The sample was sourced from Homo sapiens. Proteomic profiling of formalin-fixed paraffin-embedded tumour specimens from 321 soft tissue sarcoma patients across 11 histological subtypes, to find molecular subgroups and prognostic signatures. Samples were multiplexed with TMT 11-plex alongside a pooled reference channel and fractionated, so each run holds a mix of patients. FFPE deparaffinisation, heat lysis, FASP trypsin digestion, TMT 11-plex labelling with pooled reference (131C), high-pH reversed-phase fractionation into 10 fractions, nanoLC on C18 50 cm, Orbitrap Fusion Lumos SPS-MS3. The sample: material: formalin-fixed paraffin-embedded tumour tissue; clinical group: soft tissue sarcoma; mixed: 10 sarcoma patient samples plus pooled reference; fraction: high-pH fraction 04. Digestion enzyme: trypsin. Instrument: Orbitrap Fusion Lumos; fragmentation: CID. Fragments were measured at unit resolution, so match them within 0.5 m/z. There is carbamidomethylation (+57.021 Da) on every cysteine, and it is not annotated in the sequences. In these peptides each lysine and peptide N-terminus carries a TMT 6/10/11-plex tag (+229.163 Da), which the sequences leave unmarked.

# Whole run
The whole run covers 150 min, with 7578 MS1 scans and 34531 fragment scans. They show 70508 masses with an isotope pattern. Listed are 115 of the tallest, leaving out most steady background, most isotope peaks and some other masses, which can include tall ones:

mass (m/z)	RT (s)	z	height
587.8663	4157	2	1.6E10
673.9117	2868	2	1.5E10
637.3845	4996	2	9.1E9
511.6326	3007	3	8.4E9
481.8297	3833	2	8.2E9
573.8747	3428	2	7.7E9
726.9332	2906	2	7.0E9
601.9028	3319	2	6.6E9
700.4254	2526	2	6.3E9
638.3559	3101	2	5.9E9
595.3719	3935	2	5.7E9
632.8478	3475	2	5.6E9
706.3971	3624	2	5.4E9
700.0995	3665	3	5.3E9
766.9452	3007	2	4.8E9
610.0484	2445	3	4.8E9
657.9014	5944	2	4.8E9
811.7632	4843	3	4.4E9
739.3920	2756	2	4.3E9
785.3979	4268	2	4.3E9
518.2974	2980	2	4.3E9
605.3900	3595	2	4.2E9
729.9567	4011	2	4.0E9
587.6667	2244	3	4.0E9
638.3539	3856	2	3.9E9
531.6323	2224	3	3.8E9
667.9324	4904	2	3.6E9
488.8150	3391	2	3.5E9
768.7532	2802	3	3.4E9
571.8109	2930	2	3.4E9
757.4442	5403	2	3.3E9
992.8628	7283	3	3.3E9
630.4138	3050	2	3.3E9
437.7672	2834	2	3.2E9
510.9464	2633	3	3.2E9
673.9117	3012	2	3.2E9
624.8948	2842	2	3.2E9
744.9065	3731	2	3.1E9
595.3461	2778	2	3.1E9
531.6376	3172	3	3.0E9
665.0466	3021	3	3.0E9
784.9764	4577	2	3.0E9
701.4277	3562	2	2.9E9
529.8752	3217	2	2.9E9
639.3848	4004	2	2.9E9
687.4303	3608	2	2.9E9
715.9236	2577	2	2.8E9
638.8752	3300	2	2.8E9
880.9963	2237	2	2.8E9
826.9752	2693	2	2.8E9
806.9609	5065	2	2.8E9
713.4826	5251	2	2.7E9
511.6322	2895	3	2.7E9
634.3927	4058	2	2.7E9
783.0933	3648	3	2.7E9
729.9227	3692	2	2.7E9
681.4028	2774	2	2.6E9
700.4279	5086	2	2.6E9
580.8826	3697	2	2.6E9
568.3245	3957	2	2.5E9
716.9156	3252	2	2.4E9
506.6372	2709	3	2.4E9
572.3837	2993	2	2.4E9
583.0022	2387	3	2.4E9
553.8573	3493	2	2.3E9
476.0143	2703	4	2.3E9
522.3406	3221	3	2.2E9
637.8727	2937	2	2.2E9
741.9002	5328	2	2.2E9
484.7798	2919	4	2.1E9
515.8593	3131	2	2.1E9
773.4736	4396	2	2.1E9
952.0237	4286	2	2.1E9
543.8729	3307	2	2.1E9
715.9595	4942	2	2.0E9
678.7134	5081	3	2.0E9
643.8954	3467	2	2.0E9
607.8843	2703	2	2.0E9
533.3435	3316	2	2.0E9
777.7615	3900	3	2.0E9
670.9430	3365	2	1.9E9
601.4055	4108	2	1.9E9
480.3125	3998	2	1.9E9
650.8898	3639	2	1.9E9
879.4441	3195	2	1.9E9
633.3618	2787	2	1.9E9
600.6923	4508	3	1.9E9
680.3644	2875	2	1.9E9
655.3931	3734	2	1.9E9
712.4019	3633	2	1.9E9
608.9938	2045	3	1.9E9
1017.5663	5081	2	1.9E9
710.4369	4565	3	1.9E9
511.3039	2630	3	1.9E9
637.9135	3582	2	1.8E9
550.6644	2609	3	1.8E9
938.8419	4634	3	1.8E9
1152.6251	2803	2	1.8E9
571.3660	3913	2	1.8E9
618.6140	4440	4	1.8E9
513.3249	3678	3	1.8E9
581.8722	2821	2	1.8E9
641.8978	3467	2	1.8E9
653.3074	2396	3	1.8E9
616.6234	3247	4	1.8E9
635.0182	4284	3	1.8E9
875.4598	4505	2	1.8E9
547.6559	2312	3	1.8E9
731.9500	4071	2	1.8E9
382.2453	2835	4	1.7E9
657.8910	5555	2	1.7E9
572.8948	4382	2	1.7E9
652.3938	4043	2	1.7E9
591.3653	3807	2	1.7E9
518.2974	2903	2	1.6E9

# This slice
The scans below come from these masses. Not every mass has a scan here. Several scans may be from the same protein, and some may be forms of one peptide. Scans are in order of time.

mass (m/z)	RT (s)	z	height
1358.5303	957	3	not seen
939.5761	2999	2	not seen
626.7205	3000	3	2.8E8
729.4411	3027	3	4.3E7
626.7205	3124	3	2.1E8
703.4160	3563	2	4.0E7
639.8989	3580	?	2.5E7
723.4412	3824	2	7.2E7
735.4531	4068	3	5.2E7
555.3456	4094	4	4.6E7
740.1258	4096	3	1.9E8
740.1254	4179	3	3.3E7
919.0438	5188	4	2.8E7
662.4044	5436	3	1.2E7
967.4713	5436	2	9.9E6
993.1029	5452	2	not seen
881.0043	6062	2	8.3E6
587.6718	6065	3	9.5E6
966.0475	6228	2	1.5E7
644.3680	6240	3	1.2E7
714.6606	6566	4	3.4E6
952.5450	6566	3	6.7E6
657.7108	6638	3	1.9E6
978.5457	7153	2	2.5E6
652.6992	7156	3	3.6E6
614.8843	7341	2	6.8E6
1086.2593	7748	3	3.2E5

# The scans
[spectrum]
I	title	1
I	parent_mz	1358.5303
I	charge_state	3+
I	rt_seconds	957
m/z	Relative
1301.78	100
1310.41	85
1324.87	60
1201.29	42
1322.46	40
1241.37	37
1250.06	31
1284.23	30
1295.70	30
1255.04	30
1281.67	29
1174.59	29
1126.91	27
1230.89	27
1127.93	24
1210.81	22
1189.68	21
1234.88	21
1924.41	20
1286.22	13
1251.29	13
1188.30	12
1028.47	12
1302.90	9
Suggested sequence: none found

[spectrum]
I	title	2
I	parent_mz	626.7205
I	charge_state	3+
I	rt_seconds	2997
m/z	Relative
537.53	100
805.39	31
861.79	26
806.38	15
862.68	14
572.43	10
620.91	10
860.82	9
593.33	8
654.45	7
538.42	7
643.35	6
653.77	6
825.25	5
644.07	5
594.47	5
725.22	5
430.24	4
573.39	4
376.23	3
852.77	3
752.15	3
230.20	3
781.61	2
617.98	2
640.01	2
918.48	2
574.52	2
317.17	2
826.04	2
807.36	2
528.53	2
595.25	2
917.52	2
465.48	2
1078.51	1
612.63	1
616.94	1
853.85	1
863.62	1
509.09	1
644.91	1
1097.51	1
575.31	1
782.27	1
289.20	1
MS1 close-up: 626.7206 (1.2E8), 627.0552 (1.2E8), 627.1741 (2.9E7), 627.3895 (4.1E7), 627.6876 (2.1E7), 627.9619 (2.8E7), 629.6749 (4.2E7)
Suggested sequence: SLYPDGSKPVK - confident
From: Transgelin (TAGLN, Q01995)
Explained peaks: {"y1": 376.23, "y3": 572.43, "y6^2": 537.53, "y8^2": 643.35, "y10^2": 781.61, "b1": 317.17, "b2": 430.24, "b3": 593.33, "b5": 805.39, "b8^2": 653.77, "b10^2": 752.15, "precursor-H2O^3": 620.91, "y3 isotope": 573.39, "b5 isotope": 806.38}

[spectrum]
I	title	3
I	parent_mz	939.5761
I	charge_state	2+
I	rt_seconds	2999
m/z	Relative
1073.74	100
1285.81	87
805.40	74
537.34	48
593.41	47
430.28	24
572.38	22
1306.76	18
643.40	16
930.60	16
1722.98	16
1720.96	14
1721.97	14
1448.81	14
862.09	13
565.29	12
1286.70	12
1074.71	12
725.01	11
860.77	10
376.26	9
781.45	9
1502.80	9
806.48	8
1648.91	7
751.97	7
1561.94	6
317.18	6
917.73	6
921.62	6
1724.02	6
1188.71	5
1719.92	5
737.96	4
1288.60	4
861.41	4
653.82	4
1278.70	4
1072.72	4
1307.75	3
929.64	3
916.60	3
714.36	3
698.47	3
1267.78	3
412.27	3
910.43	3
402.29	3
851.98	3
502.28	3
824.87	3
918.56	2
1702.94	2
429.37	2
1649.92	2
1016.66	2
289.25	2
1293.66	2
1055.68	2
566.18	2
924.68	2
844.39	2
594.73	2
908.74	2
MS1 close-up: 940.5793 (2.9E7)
The same neutral mass as scan 2, in a different charge state and at about the same time. The peaks in common include scan 2's b5, b8^2, b10^2, y1, y3, y6^2, y8^2 and y10^2.
Suggested sequence: SLYPDGSKPVK - confident
From: Transgelin (TAGLN, Q01995)
Explained peaks: {"y1": 376.26, "y3": 572.38, "y4": 929.64, "y5": 1016.66, "y6": 1073.74, "y6^2": 537.34, "y7": 1188.71, "y8": 1285.81, "y8^2": 643.40, "y9": 1448.81, "y9^2": 725.01, "y10": 1561.94, "y10^2": 781.45, "b1": 317.18, "b2": 430.28, "b3": 593.41, "b5": 805.40, "b8": 1306.76, "b8^2": 653.82, "b10": 1502.80, "b10^2": 751.97, "y6-H2O": 1055.68, "y8-H2O": 1267.78, "b2-H2O": 412.27, "b6-H2O": 844.39, "b8-H2O": 1288.60, "a1": 289.25, "a2": 402.29, "a3": 565.29, "a8": 1278.70, "precursor-H2O^2": 930.60, "b5 isotope": 806.48, "y6 isotope": 1074.71, "y8 isotope": 1286.70, "b8 isotope": 1307.75}

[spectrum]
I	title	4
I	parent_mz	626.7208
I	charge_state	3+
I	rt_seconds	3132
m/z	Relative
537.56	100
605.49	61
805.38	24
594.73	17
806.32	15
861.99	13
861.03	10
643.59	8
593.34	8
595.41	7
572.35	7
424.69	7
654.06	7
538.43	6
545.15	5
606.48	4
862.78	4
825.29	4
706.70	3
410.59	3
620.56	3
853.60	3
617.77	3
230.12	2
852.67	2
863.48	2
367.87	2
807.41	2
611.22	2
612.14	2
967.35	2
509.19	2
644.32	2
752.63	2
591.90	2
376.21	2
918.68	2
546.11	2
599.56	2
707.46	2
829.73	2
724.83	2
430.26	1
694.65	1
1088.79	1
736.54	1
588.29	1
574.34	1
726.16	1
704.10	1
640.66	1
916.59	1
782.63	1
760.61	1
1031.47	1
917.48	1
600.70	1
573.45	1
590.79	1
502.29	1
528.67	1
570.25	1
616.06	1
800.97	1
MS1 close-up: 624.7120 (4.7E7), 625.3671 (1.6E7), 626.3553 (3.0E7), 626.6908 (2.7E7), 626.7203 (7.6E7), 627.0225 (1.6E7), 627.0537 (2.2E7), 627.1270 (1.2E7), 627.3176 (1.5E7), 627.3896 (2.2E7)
Same precursor as scan 2, but 2 min later. The peaks in common include scan 2's b3, b5, b8^2, y3, y6^2 and y8^2.
Suggested sequence: SLYPDGSKPVK - confident
From: Transgelin (TAGLN, Q01995)
Explained peaks: {"y3": 572.35, "y6^2": 537.56, "y7^2": 594.73, "y8^2": 643.59, "b3": 593.34, "b5": 805.38, "b8^2": 654.06, "y3 isotope": 573.45, "b5 isotope": 806.32}

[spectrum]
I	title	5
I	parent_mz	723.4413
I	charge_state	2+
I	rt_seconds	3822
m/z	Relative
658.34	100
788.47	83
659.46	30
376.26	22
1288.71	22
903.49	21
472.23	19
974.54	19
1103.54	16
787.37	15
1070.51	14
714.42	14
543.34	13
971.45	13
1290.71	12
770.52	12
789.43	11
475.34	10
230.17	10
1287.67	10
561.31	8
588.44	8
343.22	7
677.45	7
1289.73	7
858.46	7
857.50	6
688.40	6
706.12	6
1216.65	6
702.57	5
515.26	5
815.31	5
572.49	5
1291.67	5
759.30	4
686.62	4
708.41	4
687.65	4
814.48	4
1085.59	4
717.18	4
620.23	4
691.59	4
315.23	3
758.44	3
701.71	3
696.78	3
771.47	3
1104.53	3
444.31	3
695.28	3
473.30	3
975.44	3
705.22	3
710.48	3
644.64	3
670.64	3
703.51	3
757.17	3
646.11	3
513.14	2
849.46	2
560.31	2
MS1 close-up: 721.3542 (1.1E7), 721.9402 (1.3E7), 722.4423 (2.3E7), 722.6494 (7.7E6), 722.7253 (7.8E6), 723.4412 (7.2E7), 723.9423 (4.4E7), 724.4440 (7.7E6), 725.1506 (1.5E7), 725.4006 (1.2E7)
Suggested sequence: IEAN(+0.98)EALVK - confident
From: ATP synthase F(1) complex subunit delta, mitochondrial (ATP5F1D, P30049)
Explained peaks: {"y1": 376.26, "y2": 475.34, "y3": 588.44, "y4": 659.46, "y5": 788.47, "y6": 903.49, "y7": 974.54, "y8": 1103.54, "b1": 343.22, "b2": 472.23, "b3": 543.34, "b4": 658.34, "b5": 787.37, "b6": 858.46, "b7": 971.45, "b8": 1070.51, "y8-H2O": 1085.59, "a1": 315.23, "a2": 444.31, "a3": 515.26, "precursor-H2O^2": 714.42, "b2 isotope": 473.30, "y5 isotope": 789.43, "y7 isotope": 975.44, "y8 isotope": 1104.53}

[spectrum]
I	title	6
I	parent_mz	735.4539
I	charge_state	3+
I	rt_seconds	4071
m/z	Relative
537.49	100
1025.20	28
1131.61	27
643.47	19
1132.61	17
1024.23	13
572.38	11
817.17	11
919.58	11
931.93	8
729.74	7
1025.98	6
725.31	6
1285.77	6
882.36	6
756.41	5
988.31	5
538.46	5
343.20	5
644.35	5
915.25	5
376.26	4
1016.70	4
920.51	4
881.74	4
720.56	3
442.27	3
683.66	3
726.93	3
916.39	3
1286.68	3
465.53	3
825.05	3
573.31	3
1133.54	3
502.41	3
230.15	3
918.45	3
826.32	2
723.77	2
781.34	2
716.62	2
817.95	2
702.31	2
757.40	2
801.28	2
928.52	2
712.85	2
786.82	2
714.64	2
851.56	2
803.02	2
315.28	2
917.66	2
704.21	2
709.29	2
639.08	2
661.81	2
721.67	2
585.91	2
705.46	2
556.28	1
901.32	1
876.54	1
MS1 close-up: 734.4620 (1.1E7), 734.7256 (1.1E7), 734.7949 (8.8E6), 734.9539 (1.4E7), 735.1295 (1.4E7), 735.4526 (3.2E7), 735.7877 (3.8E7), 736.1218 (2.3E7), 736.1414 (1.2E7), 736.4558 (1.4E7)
Against scan 4, this peptide measures about 326.20 Da heavier. The peaks in common include that scan's y3 and y6^2. Moved by the same mass, divided by the ion's charge: that scan's b3 to 919.58 (b6 here), b5 to 1131.61 (b8 here), b8^2 to 817.17 (b11^2 here).
Suggested sequence: LVNSLYPDGSKPVK - confident
From: Transgelin (TAGLN, Q01995)
Explained peaks: {"y1": 376.26, "y3": 572.38, "y6^2": 537.49, "y8": 1285.77, "y11^2": 825.05, "y13^2": 931.93, "b1": 343.20, "b2": 442.27, "b5": 756.41, "b6": 919.58, "b8": 1131.61, "b11^2": 817.17, "b13^2": 915.25, "b4 or y8^2": 643.47, "y3 isotope": 573.31, "b5 isotope": 757.40, "b6 isotope": 920.51, "b8 isotope": 1132.61, "y8 isotope": 1286.68}

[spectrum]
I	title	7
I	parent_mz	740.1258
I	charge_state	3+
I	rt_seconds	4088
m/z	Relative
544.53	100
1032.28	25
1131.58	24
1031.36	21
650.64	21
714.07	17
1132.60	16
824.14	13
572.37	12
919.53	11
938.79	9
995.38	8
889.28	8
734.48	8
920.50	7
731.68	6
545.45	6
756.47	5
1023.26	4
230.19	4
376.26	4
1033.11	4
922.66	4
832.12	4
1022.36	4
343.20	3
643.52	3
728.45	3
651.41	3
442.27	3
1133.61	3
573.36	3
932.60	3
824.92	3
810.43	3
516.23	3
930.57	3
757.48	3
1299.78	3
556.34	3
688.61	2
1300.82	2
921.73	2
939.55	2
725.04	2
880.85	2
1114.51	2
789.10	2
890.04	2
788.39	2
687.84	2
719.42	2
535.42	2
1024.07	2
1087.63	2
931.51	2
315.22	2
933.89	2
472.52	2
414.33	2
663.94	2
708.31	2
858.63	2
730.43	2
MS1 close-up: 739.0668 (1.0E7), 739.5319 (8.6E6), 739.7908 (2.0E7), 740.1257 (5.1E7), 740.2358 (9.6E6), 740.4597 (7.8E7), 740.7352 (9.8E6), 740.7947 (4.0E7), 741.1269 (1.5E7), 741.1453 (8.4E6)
Suggested sequence: not identified

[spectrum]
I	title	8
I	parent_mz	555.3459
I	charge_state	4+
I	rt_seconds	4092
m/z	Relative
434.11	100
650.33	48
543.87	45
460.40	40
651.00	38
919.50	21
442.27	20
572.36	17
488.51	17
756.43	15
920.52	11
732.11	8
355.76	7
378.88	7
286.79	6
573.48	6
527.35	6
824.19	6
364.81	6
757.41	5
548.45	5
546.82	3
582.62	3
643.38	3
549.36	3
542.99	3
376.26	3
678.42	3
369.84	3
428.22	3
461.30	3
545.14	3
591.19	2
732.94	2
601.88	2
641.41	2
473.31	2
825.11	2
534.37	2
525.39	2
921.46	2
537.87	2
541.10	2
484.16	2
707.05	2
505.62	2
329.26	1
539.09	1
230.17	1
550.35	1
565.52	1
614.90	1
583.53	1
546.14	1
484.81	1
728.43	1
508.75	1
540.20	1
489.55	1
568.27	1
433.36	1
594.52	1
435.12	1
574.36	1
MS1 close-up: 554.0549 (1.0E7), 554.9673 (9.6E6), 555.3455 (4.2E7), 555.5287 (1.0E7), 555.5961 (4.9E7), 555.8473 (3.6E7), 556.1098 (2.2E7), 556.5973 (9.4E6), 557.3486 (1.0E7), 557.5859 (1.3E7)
Suggested sequence: no confident match

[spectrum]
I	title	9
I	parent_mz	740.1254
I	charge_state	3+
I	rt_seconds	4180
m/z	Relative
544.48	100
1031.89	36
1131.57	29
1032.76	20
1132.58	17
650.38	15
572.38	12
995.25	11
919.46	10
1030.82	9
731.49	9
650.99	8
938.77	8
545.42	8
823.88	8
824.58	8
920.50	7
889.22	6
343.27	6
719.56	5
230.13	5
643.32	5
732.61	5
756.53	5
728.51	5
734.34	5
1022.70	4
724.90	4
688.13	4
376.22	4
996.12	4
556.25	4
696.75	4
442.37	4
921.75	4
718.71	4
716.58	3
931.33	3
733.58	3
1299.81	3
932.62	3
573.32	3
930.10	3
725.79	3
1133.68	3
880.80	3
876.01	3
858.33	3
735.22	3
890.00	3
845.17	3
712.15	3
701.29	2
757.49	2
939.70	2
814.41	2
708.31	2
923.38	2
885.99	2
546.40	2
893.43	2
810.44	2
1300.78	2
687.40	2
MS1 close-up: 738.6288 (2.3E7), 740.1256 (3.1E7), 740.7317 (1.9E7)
Suggested sequence: no confident match

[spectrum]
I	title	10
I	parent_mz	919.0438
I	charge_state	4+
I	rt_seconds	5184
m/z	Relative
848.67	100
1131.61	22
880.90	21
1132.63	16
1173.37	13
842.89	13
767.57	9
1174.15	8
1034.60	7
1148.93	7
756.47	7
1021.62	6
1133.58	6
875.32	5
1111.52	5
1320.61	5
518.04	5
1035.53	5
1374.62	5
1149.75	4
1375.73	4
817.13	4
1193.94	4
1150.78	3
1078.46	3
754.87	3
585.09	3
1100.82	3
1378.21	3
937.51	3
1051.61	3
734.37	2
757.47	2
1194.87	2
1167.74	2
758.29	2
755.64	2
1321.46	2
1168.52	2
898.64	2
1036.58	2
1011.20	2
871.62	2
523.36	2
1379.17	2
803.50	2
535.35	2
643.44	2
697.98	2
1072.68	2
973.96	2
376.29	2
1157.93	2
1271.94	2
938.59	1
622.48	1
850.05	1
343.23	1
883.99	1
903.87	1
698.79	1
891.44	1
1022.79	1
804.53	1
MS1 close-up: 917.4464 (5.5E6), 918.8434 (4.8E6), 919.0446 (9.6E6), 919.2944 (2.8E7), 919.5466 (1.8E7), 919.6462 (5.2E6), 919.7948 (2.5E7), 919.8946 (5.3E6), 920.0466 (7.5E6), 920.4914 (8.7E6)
Suggested sequence: unassigned

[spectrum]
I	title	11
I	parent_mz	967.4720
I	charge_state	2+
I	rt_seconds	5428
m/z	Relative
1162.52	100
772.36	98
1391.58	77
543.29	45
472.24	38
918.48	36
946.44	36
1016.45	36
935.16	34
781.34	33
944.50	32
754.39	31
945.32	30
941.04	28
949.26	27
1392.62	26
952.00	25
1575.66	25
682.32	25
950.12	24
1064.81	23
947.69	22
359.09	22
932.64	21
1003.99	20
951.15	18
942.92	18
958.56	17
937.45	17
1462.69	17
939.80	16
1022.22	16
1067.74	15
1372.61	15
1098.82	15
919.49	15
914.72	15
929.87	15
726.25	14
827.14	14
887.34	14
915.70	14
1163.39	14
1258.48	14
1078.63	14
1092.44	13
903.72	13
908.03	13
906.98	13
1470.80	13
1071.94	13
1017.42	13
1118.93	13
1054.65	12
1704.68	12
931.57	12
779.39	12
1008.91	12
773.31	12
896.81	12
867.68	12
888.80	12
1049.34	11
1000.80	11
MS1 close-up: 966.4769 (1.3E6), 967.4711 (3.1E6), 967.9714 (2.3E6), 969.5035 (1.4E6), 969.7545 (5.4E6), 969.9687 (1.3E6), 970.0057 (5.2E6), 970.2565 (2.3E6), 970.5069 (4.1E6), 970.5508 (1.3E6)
Suggested sequence: ELAPYDEN(+0.98)WFYTR - confident
From: Small ribosomal subunit protein eS19 (RPS19, P39019)
Explained peaks: {"y5": 772.36, "y6": 887.34, "y7": 1016.45, "y10": 1391.58, "y11": 1462.69, "y12": 1575.66, "b1": 359.09, "b2": 472.24, "b3": 543.29, "b6": 918.48, "b8": 1162.52, "y5-H2O": 754.39, "precursor-H2O^2": 958.56, "y5 isotope": 773.31, "b6 isotope": 919.49, "y7 isotope": 1017.42, "b8 isotope": 1163.39, "y10 isotope": 1392.62}

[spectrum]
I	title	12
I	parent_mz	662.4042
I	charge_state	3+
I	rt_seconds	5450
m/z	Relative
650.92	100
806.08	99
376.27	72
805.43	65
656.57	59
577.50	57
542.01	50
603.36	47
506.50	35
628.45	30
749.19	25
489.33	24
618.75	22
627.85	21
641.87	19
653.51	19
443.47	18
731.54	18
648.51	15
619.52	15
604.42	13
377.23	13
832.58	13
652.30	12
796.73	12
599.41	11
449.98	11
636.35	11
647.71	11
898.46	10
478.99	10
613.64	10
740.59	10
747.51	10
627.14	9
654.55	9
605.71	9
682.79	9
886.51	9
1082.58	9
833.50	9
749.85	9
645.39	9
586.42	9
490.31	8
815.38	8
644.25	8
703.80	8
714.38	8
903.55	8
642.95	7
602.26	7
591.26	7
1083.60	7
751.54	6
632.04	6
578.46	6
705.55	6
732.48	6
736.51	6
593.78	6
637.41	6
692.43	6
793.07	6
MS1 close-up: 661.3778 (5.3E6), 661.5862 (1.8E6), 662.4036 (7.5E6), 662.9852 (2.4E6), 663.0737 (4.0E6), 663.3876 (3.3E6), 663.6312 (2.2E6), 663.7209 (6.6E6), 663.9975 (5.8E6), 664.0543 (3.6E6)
Suggested sequence: QLQADILAATQNLK - confident
From: Transmembrane protein 119 (TMEM119, Q4V9L6)
Explained peaks: {"y1": 376.27, "y2": 489.33, "y3": 603.36, "y4": 731.54, "y5": 832.58, "y6": 903.55, "b3": 599.41, "b6": 898.46, "b7^2": 506.50, "b8": 1082.58, "b8^2": 542.01, "b9^2": 577.50, "b10^2": 627.85, "b13^2": 805.43, "y3-NH3": 586.42, "y4-NH3": 714.38, "y6-NH3": 886.51, "b12^2 or y12-H2O^2": 749.19, "precursor-H2O^3": 656.57, "y1 isotope": 377.23, "y2 isotope": 490.31, "y3 isotope": 604.42, "y4 isotope": 732.48, "y5 isotope": 833.50, "b8 isotope": 1083.60}

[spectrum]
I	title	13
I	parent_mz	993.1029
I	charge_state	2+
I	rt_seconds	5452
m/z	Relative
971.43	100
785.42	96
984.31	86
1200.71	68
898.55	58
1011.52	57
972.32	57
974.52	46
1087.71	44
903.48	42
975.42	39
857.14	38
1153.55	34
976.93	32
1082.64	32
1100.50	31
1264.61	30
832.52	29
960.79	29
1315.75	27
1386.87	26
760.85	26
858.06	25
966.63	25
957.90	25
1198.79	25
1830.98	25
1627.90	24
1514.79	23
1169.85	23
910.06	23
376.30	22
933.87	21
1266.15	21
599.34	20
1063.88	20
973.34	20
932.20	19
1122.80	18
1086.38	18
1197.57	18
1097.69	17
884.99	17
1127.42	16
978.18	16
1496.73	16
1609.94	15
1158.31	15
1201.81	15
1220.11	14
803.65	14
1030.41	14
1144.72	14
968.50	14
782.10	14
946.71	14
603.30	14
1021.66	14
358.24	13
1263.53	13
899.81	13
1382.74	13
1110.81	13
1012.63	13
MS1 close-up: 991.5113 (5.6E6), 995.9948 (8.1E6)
Same neutral mass as scan 12, in a different charge state and at about the same time. Recurring here: scan 12's b3, b6, b8, y1, y3, y5 and y6.
Suggested sequence: QLQADILAATQNLK - confident
From: Transmembrane protein 119 (TMEM119, Q4V9L6)
Explained peaks: {"y1": 376.30, "y3": 603.30, "y5": 832.52, "y6": 903.48, "y7": 974.52, "y8": 1087.71, "y9": 1200.71, "y10": 1315.75, "y11": 1386.87, "y12": 1514.79, "y13": 1627.90, "b1": 358.24, "b3": 599.34, "b5": 785.42, "b6": 898.55, "b7": 1011.52, "b8": 1082.64, "b9": 1153.55, "b11": 1382.74, "b12": 1496.73, "b13": 1609.94, "precursor-H2O^2": 984.31, "b7 isotope": 1012.63, "y9 isotope": 1201.81}

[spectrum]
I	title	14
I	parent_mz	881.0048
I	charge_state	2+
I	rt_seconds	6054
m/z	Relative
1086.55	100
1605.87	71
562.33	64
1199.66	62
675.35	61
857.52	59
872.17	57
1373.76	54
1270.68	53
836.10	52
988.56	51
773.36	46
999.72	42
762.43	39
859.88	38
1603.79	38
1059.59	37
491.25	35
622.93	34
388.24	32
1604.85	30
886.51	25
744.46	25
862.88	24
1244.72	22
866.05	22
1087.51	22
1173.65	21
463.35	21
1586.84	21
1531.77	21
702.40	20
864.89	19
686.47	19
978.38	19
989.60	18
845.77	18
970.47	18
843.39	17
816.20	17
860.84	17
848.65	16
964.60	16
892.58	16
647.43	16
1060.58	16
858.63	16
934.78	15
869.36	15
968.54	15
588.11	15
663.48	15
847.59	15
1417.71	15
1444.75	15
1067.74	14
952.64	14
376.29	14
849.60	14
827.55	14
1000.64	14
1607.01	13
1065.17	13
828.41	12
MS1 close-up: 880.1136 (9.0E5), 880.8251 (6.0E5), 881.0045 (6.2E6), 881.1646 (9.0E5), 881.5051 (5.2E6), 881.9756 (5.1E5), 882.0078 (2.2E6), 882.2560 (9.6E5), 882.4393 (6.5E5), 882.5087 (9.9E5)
Suggested sequence: GGFALSLLANAEAAAR - confident
From: Junctophilin-2 (JPH2, Q9BR39)
Explained peaks: {"y4": 388.24, "y7": 702.40, "y8": 773.36, "y9": 886.51, "y10": 999.72, "y11": 1086.55, "y12": 1199.66, "y13": 1270.68, "y14": 1417.71, "b3": 491.25, "b4": 562.33, "b5": 675.35, "b6": 762.43, "b8": 988.56, "b9": 1059.59, "b10": 1173.65, "b11": 1244.72, "b12": 1373.76, "b13": 1444.75, "b15": 1586.84, "b6-H2O": 744.46, "b7-H2O": 857.52, "a3": 463.35, "a5": 647.43, "a7": 847.59, "precursor-H2O^2": 872.17, "b7-H2O isotope": 858.63, "b8 isotope": 989.60, "y10 isotope": 1000.64, "b9 isotope": 1060.58, "y11 isotope": 1087.51}

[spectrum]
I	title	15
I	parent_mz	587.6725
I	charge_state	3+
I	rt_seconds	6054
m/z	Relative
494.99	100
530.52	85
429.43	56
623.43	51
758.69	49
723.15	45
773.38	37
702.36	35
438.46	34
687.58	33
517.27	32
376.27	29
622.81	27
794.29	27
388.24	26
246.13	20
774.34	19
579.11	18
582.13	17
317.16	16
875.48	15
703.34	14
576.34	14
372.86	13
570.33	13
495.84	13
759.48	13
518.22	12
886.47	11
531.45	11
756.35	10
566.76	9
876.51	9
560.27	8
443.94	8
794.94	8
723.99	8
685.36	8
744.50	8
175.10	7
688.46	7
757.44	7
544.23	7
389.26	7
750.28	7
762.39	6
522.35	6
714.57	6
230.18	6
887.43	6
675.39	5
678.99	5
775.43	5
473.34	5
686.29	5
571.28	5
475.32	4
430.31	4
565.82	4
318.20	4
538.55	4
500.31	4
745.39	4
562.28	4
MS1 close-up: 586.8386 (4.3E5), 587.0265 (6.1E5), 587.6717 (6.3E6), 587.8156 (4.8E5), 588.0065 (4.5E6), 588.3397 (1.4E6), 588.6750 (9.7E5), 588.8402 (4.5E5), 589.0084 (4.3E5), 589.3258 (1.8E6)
Same neutral mass as scan 14, at another charge and at about the same time. Shared peaks include that scan's b4, b5, b6, y4, y7, y8 and y9.
Suggested sequence: GGFALSLLANAEAAAR - confident
From: Junctophilin-2 (JPH2, Q9BR39)
Explained peaks: {"y1": 175.10, "y2": 246.13, "y3": 317.16, "y4": 388.24, "y5": 517.27, "y7": 702.36, "y8": 773.38, "y9": 886.47, "y9^2": 443.94, "b4": 562.28, "b5": 675.39, "b6": 762.39, "b7": 875.48, "b7^2": 438.46, "b8^2": 494.99, "b9^2": 530.52, "b11^2": 622.81, "b12^2": 687.58, "b13^2": 723.15, "b14^2": 758.69, "b15^2": 794.29, "y6-H2O": 570.33, "y7-NH3": 685.36, "y8-NH3": 756.35, "b3-H2O": 473.34, "b6-H2O": 744.50, "y4 isotope": 389.26, "y5 isotope": 518.22, "y7 isotope": 703.34, "b6-H2O isotope": 745.39, "y8 isotope": 774.34, "b7 isotope": 876.51, "y9 isotope": 887.43}

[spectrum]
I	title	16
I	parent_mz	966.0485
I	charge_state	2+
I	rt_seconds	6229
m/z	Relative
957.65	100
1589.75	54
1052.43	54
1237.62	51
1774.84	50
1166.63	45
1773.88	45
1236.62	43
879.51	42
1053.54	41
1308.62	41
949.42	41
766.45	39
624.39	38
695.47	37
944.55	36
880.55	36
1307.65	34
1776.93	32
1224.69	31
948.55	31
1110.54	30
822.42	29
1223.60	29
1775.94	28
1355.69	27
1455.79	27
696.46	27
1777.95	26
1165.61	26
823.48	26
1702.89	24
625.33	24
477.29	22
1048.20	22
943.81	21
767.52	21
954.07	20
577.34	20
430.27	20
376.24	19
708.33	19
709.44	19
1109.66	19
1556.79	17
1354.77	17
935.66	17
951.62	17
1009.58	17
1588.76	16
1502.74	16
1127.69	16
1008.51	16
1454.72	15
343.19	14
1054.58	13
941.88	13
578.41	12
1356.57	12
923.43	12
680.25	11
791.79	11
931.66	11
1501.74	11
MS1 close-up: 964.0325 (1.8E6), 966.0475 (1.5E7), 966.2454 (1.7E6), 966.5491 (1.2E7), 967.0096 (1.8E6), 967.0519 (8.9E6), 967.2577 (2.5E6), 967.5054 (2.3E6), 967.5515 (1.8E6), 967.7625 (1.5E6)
Suggested sequence: LSFMNTELAAFTK - confident
From: Protein S100-A11 (S100A11, P31949)
Explained peaks: {"y1": 376.24, "y2": 477.29, "y3": 624.39, "y4": 695.47, "y5": 766.45, "y6": 879.51, "y7": 1008.51, "y8": 1109.66, "y9": 1223.60, "y10": 1354.77, "y11": 1501.74, "y12": 1588.76, "b1": 343.19, "b2": 430.27, "b3": 577.34, "b4": 708.33, "b5": 822.42, "b6": 923.43, "b7": 1052.43, "b8": 1165.61, "b9": 1236.62, "b10": 1307.65, "b11": 1454.72, "y5 isotope": 767.52, "b7 isotope": 1053.54}

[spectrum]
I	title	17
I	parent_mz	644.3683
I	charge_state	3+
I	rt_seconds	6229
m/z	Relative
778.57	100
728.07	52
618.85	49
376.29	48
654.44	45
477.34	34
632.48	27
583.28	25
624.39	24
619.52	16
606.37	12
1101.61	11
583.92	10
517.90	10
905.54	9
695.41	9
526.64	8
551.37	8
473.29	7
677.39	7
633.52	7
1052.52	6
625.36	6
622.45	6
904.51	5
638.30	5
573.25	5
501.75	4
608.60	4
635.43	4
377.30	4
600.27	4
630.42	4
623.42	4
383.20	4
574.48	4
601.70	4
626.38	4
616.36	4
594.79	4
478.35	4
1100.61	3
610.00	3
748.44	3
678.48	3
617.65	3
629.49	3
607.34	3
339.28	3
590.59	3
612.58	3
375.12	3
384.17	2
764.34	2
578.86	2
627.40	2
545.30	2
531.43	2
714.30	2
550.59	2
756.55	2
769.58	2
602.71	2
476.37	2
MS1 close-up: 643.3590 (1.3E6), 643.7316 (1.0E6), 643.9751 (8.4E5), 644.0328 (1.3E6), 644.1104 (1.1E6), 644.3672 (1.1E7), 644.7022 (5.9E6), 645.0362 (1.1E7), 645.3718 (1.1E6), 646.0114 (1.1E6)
The same neutral mass as scan 16, in a different charge state and at about the same time. The peaks in common include that scan's b7, y1, y2, y3 and y4.
Suggested sequence: LSFMNTELAAFTK - confident
From: Protein S100-A11 (S100A11, P31949)
Explained peaks: {"y1": 376.29, "y2": 477.34, "y3": 624.39, "y4": 695.41, "b7": 1052.52, "b7^2": 526.64, "b8^2": 583.28, "b9^2": 618.85, "b10^2": 654.44, "b11^2": 728.07, "b12^2": 778.57, "y3-H2O": 606.37, "y4-H2O": 677.39, "y5-H2O": 748.44, "b6-H2O": 905.54, "b7-H2O^2": 517.90, "y1 isotope": 377.30, "y2 isotope": 478.35, "y3 isotope": 625.36, "y4-H2O isotope": 678.48}

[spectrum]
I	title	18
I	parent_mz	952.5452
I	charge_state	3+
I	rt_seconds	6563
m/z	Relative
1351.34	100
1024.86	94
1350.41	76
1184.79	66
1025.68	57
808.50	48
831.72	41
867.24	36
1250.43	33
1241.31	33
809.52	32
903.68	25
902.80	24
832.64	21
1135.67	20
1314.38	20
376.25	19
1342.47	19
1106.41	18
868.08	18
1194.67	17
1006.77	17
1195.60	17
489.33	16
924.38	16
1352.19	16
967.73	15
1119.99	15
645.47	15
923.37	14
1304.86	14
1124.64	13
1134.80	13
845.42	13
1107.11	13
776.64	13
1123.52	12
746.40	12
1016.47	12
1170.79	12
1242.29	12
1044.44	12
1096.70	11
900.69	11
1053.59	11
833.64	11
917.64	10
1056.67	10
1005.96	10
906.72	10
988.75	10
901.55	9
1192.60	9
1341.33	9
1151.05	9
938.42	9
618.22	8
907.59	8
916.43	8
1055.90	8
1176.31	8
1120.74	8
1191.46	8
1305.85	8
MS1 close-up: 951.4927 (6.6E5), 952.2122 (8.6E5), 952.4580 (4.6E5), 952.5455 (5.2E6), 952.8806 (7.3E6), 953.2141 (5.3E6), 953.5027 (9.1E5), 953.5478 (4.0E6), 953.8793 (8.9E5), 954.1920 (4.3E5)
Suggested sequence: QMEQVAQFLKAAEDYGVIK - confident
From: Transgelin (TAGLN, Q01995)
Explained peaks: {"y1": 376.25, "y2": 489.33, "y4": 645.47, "y5": 808.50, "y8": 1123.52, "y9": 1194.67, "y10^2": 776.64, "y12^2": 906.72, "y14^2": 1005.96, "y15^2": 1055.90, "b3": 618.22, "b4": 746.40, "b5": 845.42, "b6": 916.43, "b7": 1044.44, "b8": 1191.46, "b10^2": 831.72, "b11^2": 867.24, "b12^2": 902.80, "b14^2": 1024.86, "b15^2": 1106.41, "b16^2": 1134.80, "y5 isotope": 809.52}

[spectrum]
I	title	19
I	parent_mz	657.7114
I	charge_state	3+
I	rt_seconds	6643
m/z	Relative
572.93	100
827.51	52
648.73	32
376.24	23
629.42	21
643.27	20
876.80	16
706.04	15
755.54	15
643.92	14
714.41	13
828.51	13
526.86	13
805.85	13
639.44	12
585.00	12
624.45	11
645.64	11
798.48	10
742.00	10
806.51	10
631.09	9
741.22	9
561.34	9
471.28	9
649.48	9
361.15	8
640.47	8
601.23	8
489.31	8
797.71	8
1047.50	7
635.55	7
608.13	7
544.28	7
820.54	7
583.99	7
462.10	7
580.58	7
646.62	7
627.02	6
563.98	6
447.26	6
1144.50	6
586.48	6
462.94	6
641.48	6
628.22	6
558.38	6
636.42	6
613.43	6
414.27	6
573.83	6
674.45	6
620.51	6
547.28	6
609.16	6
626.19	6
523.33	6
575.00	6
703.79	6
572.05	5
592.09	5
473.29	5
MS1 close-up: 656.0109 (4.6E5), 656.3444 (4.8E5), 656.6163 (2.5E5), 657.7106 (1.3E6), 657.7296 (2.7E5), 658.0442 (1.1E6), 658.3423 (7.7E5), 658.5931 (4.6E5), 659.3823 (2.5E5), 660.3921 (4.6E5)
Suggested sequence: ELIELPPFEIVTGER - confident
From: C->U-editing enzyme APOBEC-2 (APOBEC2, Q9Y235)
Explained peaks: {"y3": 361.15, "y4": 462.10, "y5": 561.34, "y6": 674.45, "y9": 1047.50, "y10": 1144.50, "y10^2": 572.93, "y11^2": 629.42, "b4": 714.41, "b5": 827.51, "b8^2": 585.00, "b10^2": 706.04, "b11^2": 755.54, "b12^2": 805.85, "y5-NH3": 544.28, "b5 isotope": 828.51}

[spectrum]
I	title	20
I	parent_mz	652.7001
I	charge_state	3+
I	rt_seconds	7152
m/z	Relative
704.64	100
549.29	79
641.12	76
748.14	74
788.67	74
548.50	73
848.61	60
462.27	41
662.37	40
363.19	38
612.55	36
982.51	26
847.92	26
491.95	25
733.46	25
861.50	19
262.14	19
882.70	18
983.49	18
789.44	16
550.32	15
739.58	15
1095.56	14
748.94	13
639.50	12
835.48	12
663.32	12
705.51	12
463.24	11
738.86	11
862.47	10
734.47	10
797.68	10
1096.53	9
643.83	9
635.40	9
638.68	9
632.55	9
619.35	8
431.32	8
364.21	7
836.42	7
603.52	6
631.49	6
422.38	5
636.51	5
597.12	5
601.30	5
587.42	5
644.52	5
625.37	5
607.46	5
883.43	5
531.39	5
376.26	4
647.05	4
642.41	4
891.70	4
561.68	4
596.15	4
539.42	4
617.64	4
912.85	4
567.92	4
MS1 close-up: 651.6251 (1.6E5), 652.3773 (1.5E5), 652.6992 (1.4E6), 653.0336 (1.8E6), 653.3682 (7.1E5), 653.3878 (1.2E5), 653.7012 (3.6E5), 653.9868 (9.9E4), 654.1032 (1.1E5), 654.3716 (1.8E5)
Suggested sequence: IEFSEFIQALSVTSR - confident
From: Neuronal calcium sensor 1 (NCS1, P62166)
Explained peaks: {"y2": 262.14, "y3": 363.19, "y4": 462.27, "y5": 549.29, "y6": 662.37, "y7": 733.46, "y8": 861.50, "y8^2": 431.32, "b3": 619.35, "b5": 835.48, "b6": 982.51, "b6^2": 491.95, "b7": 1095.56, "b7^2": 548.50, "b8^2": 612.55, "b10^2": 704.64, "b11^2": 748.14, "b12^2": 797.68, "b13^2": 847.92, "b14^2": 891.70, "y8-H2O^2": 422.38, "b3-H2O": 601.30, "b7-H2O^2": 539.42, "b8-H2O^2": 603.52, "b11-H2O^2": 738.86, "b12-H2O^2": 788.67, "b14-H2O^2": 882.70, "y3 isotope": 364.21, "y4 isotope": 463.24, "y5 isotope": 550.32, "y6 isotope": 663.32, "y7 isotope": 734.47, "b5 isotope": 836.42, "y8 isotope": 862.47, "b6 isotope": 983.49, "b7 isotope": 1096.53}

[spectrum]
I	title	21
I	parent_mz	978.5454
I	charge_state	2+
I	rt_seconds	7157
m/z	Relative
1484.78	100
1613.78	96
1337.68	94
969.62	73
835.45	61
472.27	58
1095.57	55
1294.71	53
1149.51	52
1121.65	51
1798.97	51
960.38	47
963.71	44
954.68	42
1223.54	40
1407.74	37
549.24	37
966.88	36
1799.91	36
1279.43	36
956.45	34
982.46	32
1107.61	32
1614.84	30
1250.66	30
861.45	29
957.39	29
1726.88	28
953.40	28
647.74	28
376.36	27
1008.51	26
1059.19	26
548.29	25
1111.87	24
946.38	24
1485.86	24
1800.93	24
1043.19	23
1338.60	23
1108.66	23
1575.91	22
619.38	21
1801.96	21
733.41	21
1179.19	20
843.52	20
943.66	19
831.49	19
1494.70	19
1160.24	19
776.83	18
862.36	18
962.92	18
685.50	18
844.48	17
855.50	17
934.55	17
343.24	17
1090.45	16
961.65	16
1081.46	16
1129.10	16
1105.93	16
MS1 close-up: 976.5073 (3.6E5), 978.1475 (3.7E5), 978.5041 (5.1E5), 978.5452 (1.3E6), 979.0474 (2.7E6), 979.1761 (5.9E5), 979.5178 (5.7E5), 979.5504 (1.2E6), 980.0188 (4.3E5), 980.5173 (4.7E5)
The same neutral mass as scan 20, in a different charge state and at about the same time. Recurring here: scan 20's b3, b5, b6, b7, y5, y7 and y8.
Suggested sequence: IEFSEFIQALSVTSR - confident
From: Neuronal calcium sensor 1 (NCS1, P62166)
Explained peaks: {"y5": 549.24, "y7": 733.41, "y8": 861.45, "y10": 1121.65, "y11": 1250.66, "y12": 1337.68, "y13": 1484.78, "y14": 1613.78, "b1": 343.24, "b2": 472.27, "b3": 619.38, "b5": 835.45, "b6": 982.46, "b7": 1095.57, "b8": 1223.54, "b9": 1294.71, "b10": 1407.74, "b11": 1494.70, "y8-H2O": 843.52, "b12-H2O": 1575.91, "precursor-H2O^2": 969.62, "y8 isotope": 862.36, "y12 isotope": 1338.60, "y13 isotope": 1485.86, "y14 isotope": 1614.84}

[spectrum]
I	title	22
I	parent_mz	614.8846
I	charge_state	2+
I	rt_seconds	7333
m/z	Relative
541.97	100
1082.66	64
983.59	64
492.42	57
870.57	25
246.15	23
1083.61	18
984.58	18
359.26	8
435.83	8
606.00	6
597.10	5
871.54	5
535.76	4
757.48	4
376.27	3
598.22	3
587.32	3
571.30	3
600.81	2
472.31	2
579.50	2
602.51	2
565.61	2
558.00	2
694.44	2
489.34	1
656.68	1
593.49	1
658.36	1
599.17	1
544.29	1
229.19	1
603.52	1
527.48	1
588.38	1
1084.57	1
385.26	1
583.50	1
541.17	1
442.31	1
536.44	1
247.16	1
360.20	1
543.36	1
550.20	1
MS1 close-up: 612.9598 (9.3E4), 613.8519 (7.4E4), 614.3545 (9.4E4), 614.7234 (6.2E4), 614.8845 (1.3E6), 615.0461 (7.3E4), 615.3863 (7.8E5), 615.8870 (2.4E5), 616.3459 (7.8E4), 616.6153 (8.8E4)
Suggested sequence: LVEWIIVQ - confident
From: Transgelin (TAGLN, Q01995)
Explained peaks: {"y2": 246.15, "y3": 359.26, "y4": 472.31, "b3": 571.30, "b4": 757.48, "b5": 870.57, "b6": 983.59, "b7": 1082.66, "precursor-H2O^2": 606.00, "y3 isotope": 360.20, "b5 isotope": 871.54, "b6 isotope": 984.58, "b7 isotope": 1083.61}

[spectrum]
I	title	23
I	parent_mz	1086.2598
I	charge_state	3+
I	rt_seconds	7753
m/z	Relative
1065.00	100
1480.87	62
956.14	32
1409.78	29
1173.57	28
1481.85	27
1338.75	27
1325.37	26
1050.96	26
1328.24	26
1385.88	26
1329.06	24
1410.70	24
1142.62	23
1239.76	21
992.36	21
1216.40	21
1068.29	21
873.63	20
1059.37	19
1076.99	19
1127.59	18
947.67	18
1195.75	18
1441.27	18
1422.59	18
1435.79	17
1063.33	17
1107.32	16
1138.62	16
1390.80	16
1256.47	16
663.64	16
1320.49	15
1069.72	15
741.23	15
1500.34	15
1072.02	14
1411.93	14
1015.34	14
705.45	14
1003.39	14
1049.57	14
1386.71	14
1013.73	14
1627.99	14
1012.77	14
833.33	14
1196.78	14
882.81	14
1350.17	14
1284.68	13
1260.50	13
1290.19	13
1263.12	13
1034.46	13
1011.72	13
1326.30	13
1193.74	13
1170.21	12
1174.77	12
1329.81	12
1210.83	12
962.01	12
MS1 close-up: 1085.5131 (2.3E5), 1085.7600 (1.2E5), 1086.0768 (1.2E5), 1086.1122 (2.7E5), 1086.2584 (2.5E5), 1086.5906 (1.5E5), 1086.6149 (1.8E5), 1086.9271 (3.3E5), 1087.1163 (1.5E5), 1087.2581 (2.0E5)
Suggested sequence: ILYLINQGEHLGTTEATEAFFAMTK - probable
From: Coatomer subunit gamma-1 (COPG1, Q9Y678)
Explained peaks: {"y8": 1173.57, "y21^2": 1263.12, "b15^2": 956.14, "b18^2": 1107.32, "b19^2": 1142.62, "b20^2": 1216.40, "b22^2": 1325.37, "b23^2": 1390.80, "b24^2": 1441.27, "b7-H2O": 1069.72, "b16^2 or y16^2": 992.36, "y8 isotope": 1174.77}

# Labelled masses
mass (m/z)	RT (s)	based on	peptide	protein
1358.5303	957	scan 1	no label	-
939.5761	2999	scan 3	SLYPDGSKPVK	TAGLN
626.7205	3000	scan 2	SLYPDGSKPVK	TAGLN
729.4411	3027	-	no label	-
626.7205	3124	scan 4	SLYPDGSKPVK	TAGLN
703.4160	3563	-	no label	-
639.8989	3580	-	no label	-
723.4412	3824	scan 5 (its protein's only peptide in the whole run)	IEAN(+0.98)EALVK	ATP5F1D (rests on one peptide)
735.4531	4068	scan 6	LVNSLYPDGSKPVK	TAGLN
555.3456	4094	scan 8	no label	-
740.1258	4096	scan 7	no label	-
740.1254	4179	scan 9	no label	-
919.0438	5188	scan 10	no label	-
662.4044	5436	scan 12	QLQADILAATQNLK	TMEM119
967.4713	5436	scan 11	ELAPYDEN(+0.98)WFYTR	RPS19
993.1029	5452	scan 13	QLQADILAATQNLK	TMEM119
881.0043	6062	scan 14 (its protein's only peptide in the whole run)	GGFALSLLANAEAAAR	JPH2 (rests on one peptide)
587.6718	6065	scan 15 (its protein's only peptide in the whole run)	GGFALSLLANAEAAAR	JPH2 (rests on one peptide)
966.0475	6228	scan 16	LSFMNTELAAFTK	S100A11
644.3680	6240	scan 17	LSFMNTELAAFTK	S100A11
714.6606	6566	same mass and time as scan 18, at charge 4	QMEQVAQFLKAAEDYGVIK	TAGLN
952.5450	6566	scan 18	QMEQVAQFLKAAEDYGVIK	TAGLN
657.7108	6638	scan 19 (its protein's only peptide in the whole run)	ELIELPPFEIVTGER	APOBEC2 (rests on one peptide)
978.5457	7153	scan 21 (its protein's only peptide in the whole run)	IEFSEFIQALSVTSR	NCS1 (rests on one peptide)
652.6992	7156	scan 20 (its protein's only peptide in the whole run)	IEFSEFIQALSVTSR	NCS1 (rests on one peptide)
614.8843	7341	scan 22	LVEWIIVQ	TAGLN
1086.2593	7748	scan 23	ILYLINQGEHLGTTEATEAFFAMTK	COPG1

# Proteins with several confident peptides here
- Scans 2, 3, 4, 6, 18 and 22: 4 peptides of Transgelin (TAGLN, Q01995). These scans cover residues 30-37, 65-78 and 90-108 of its 201 residues.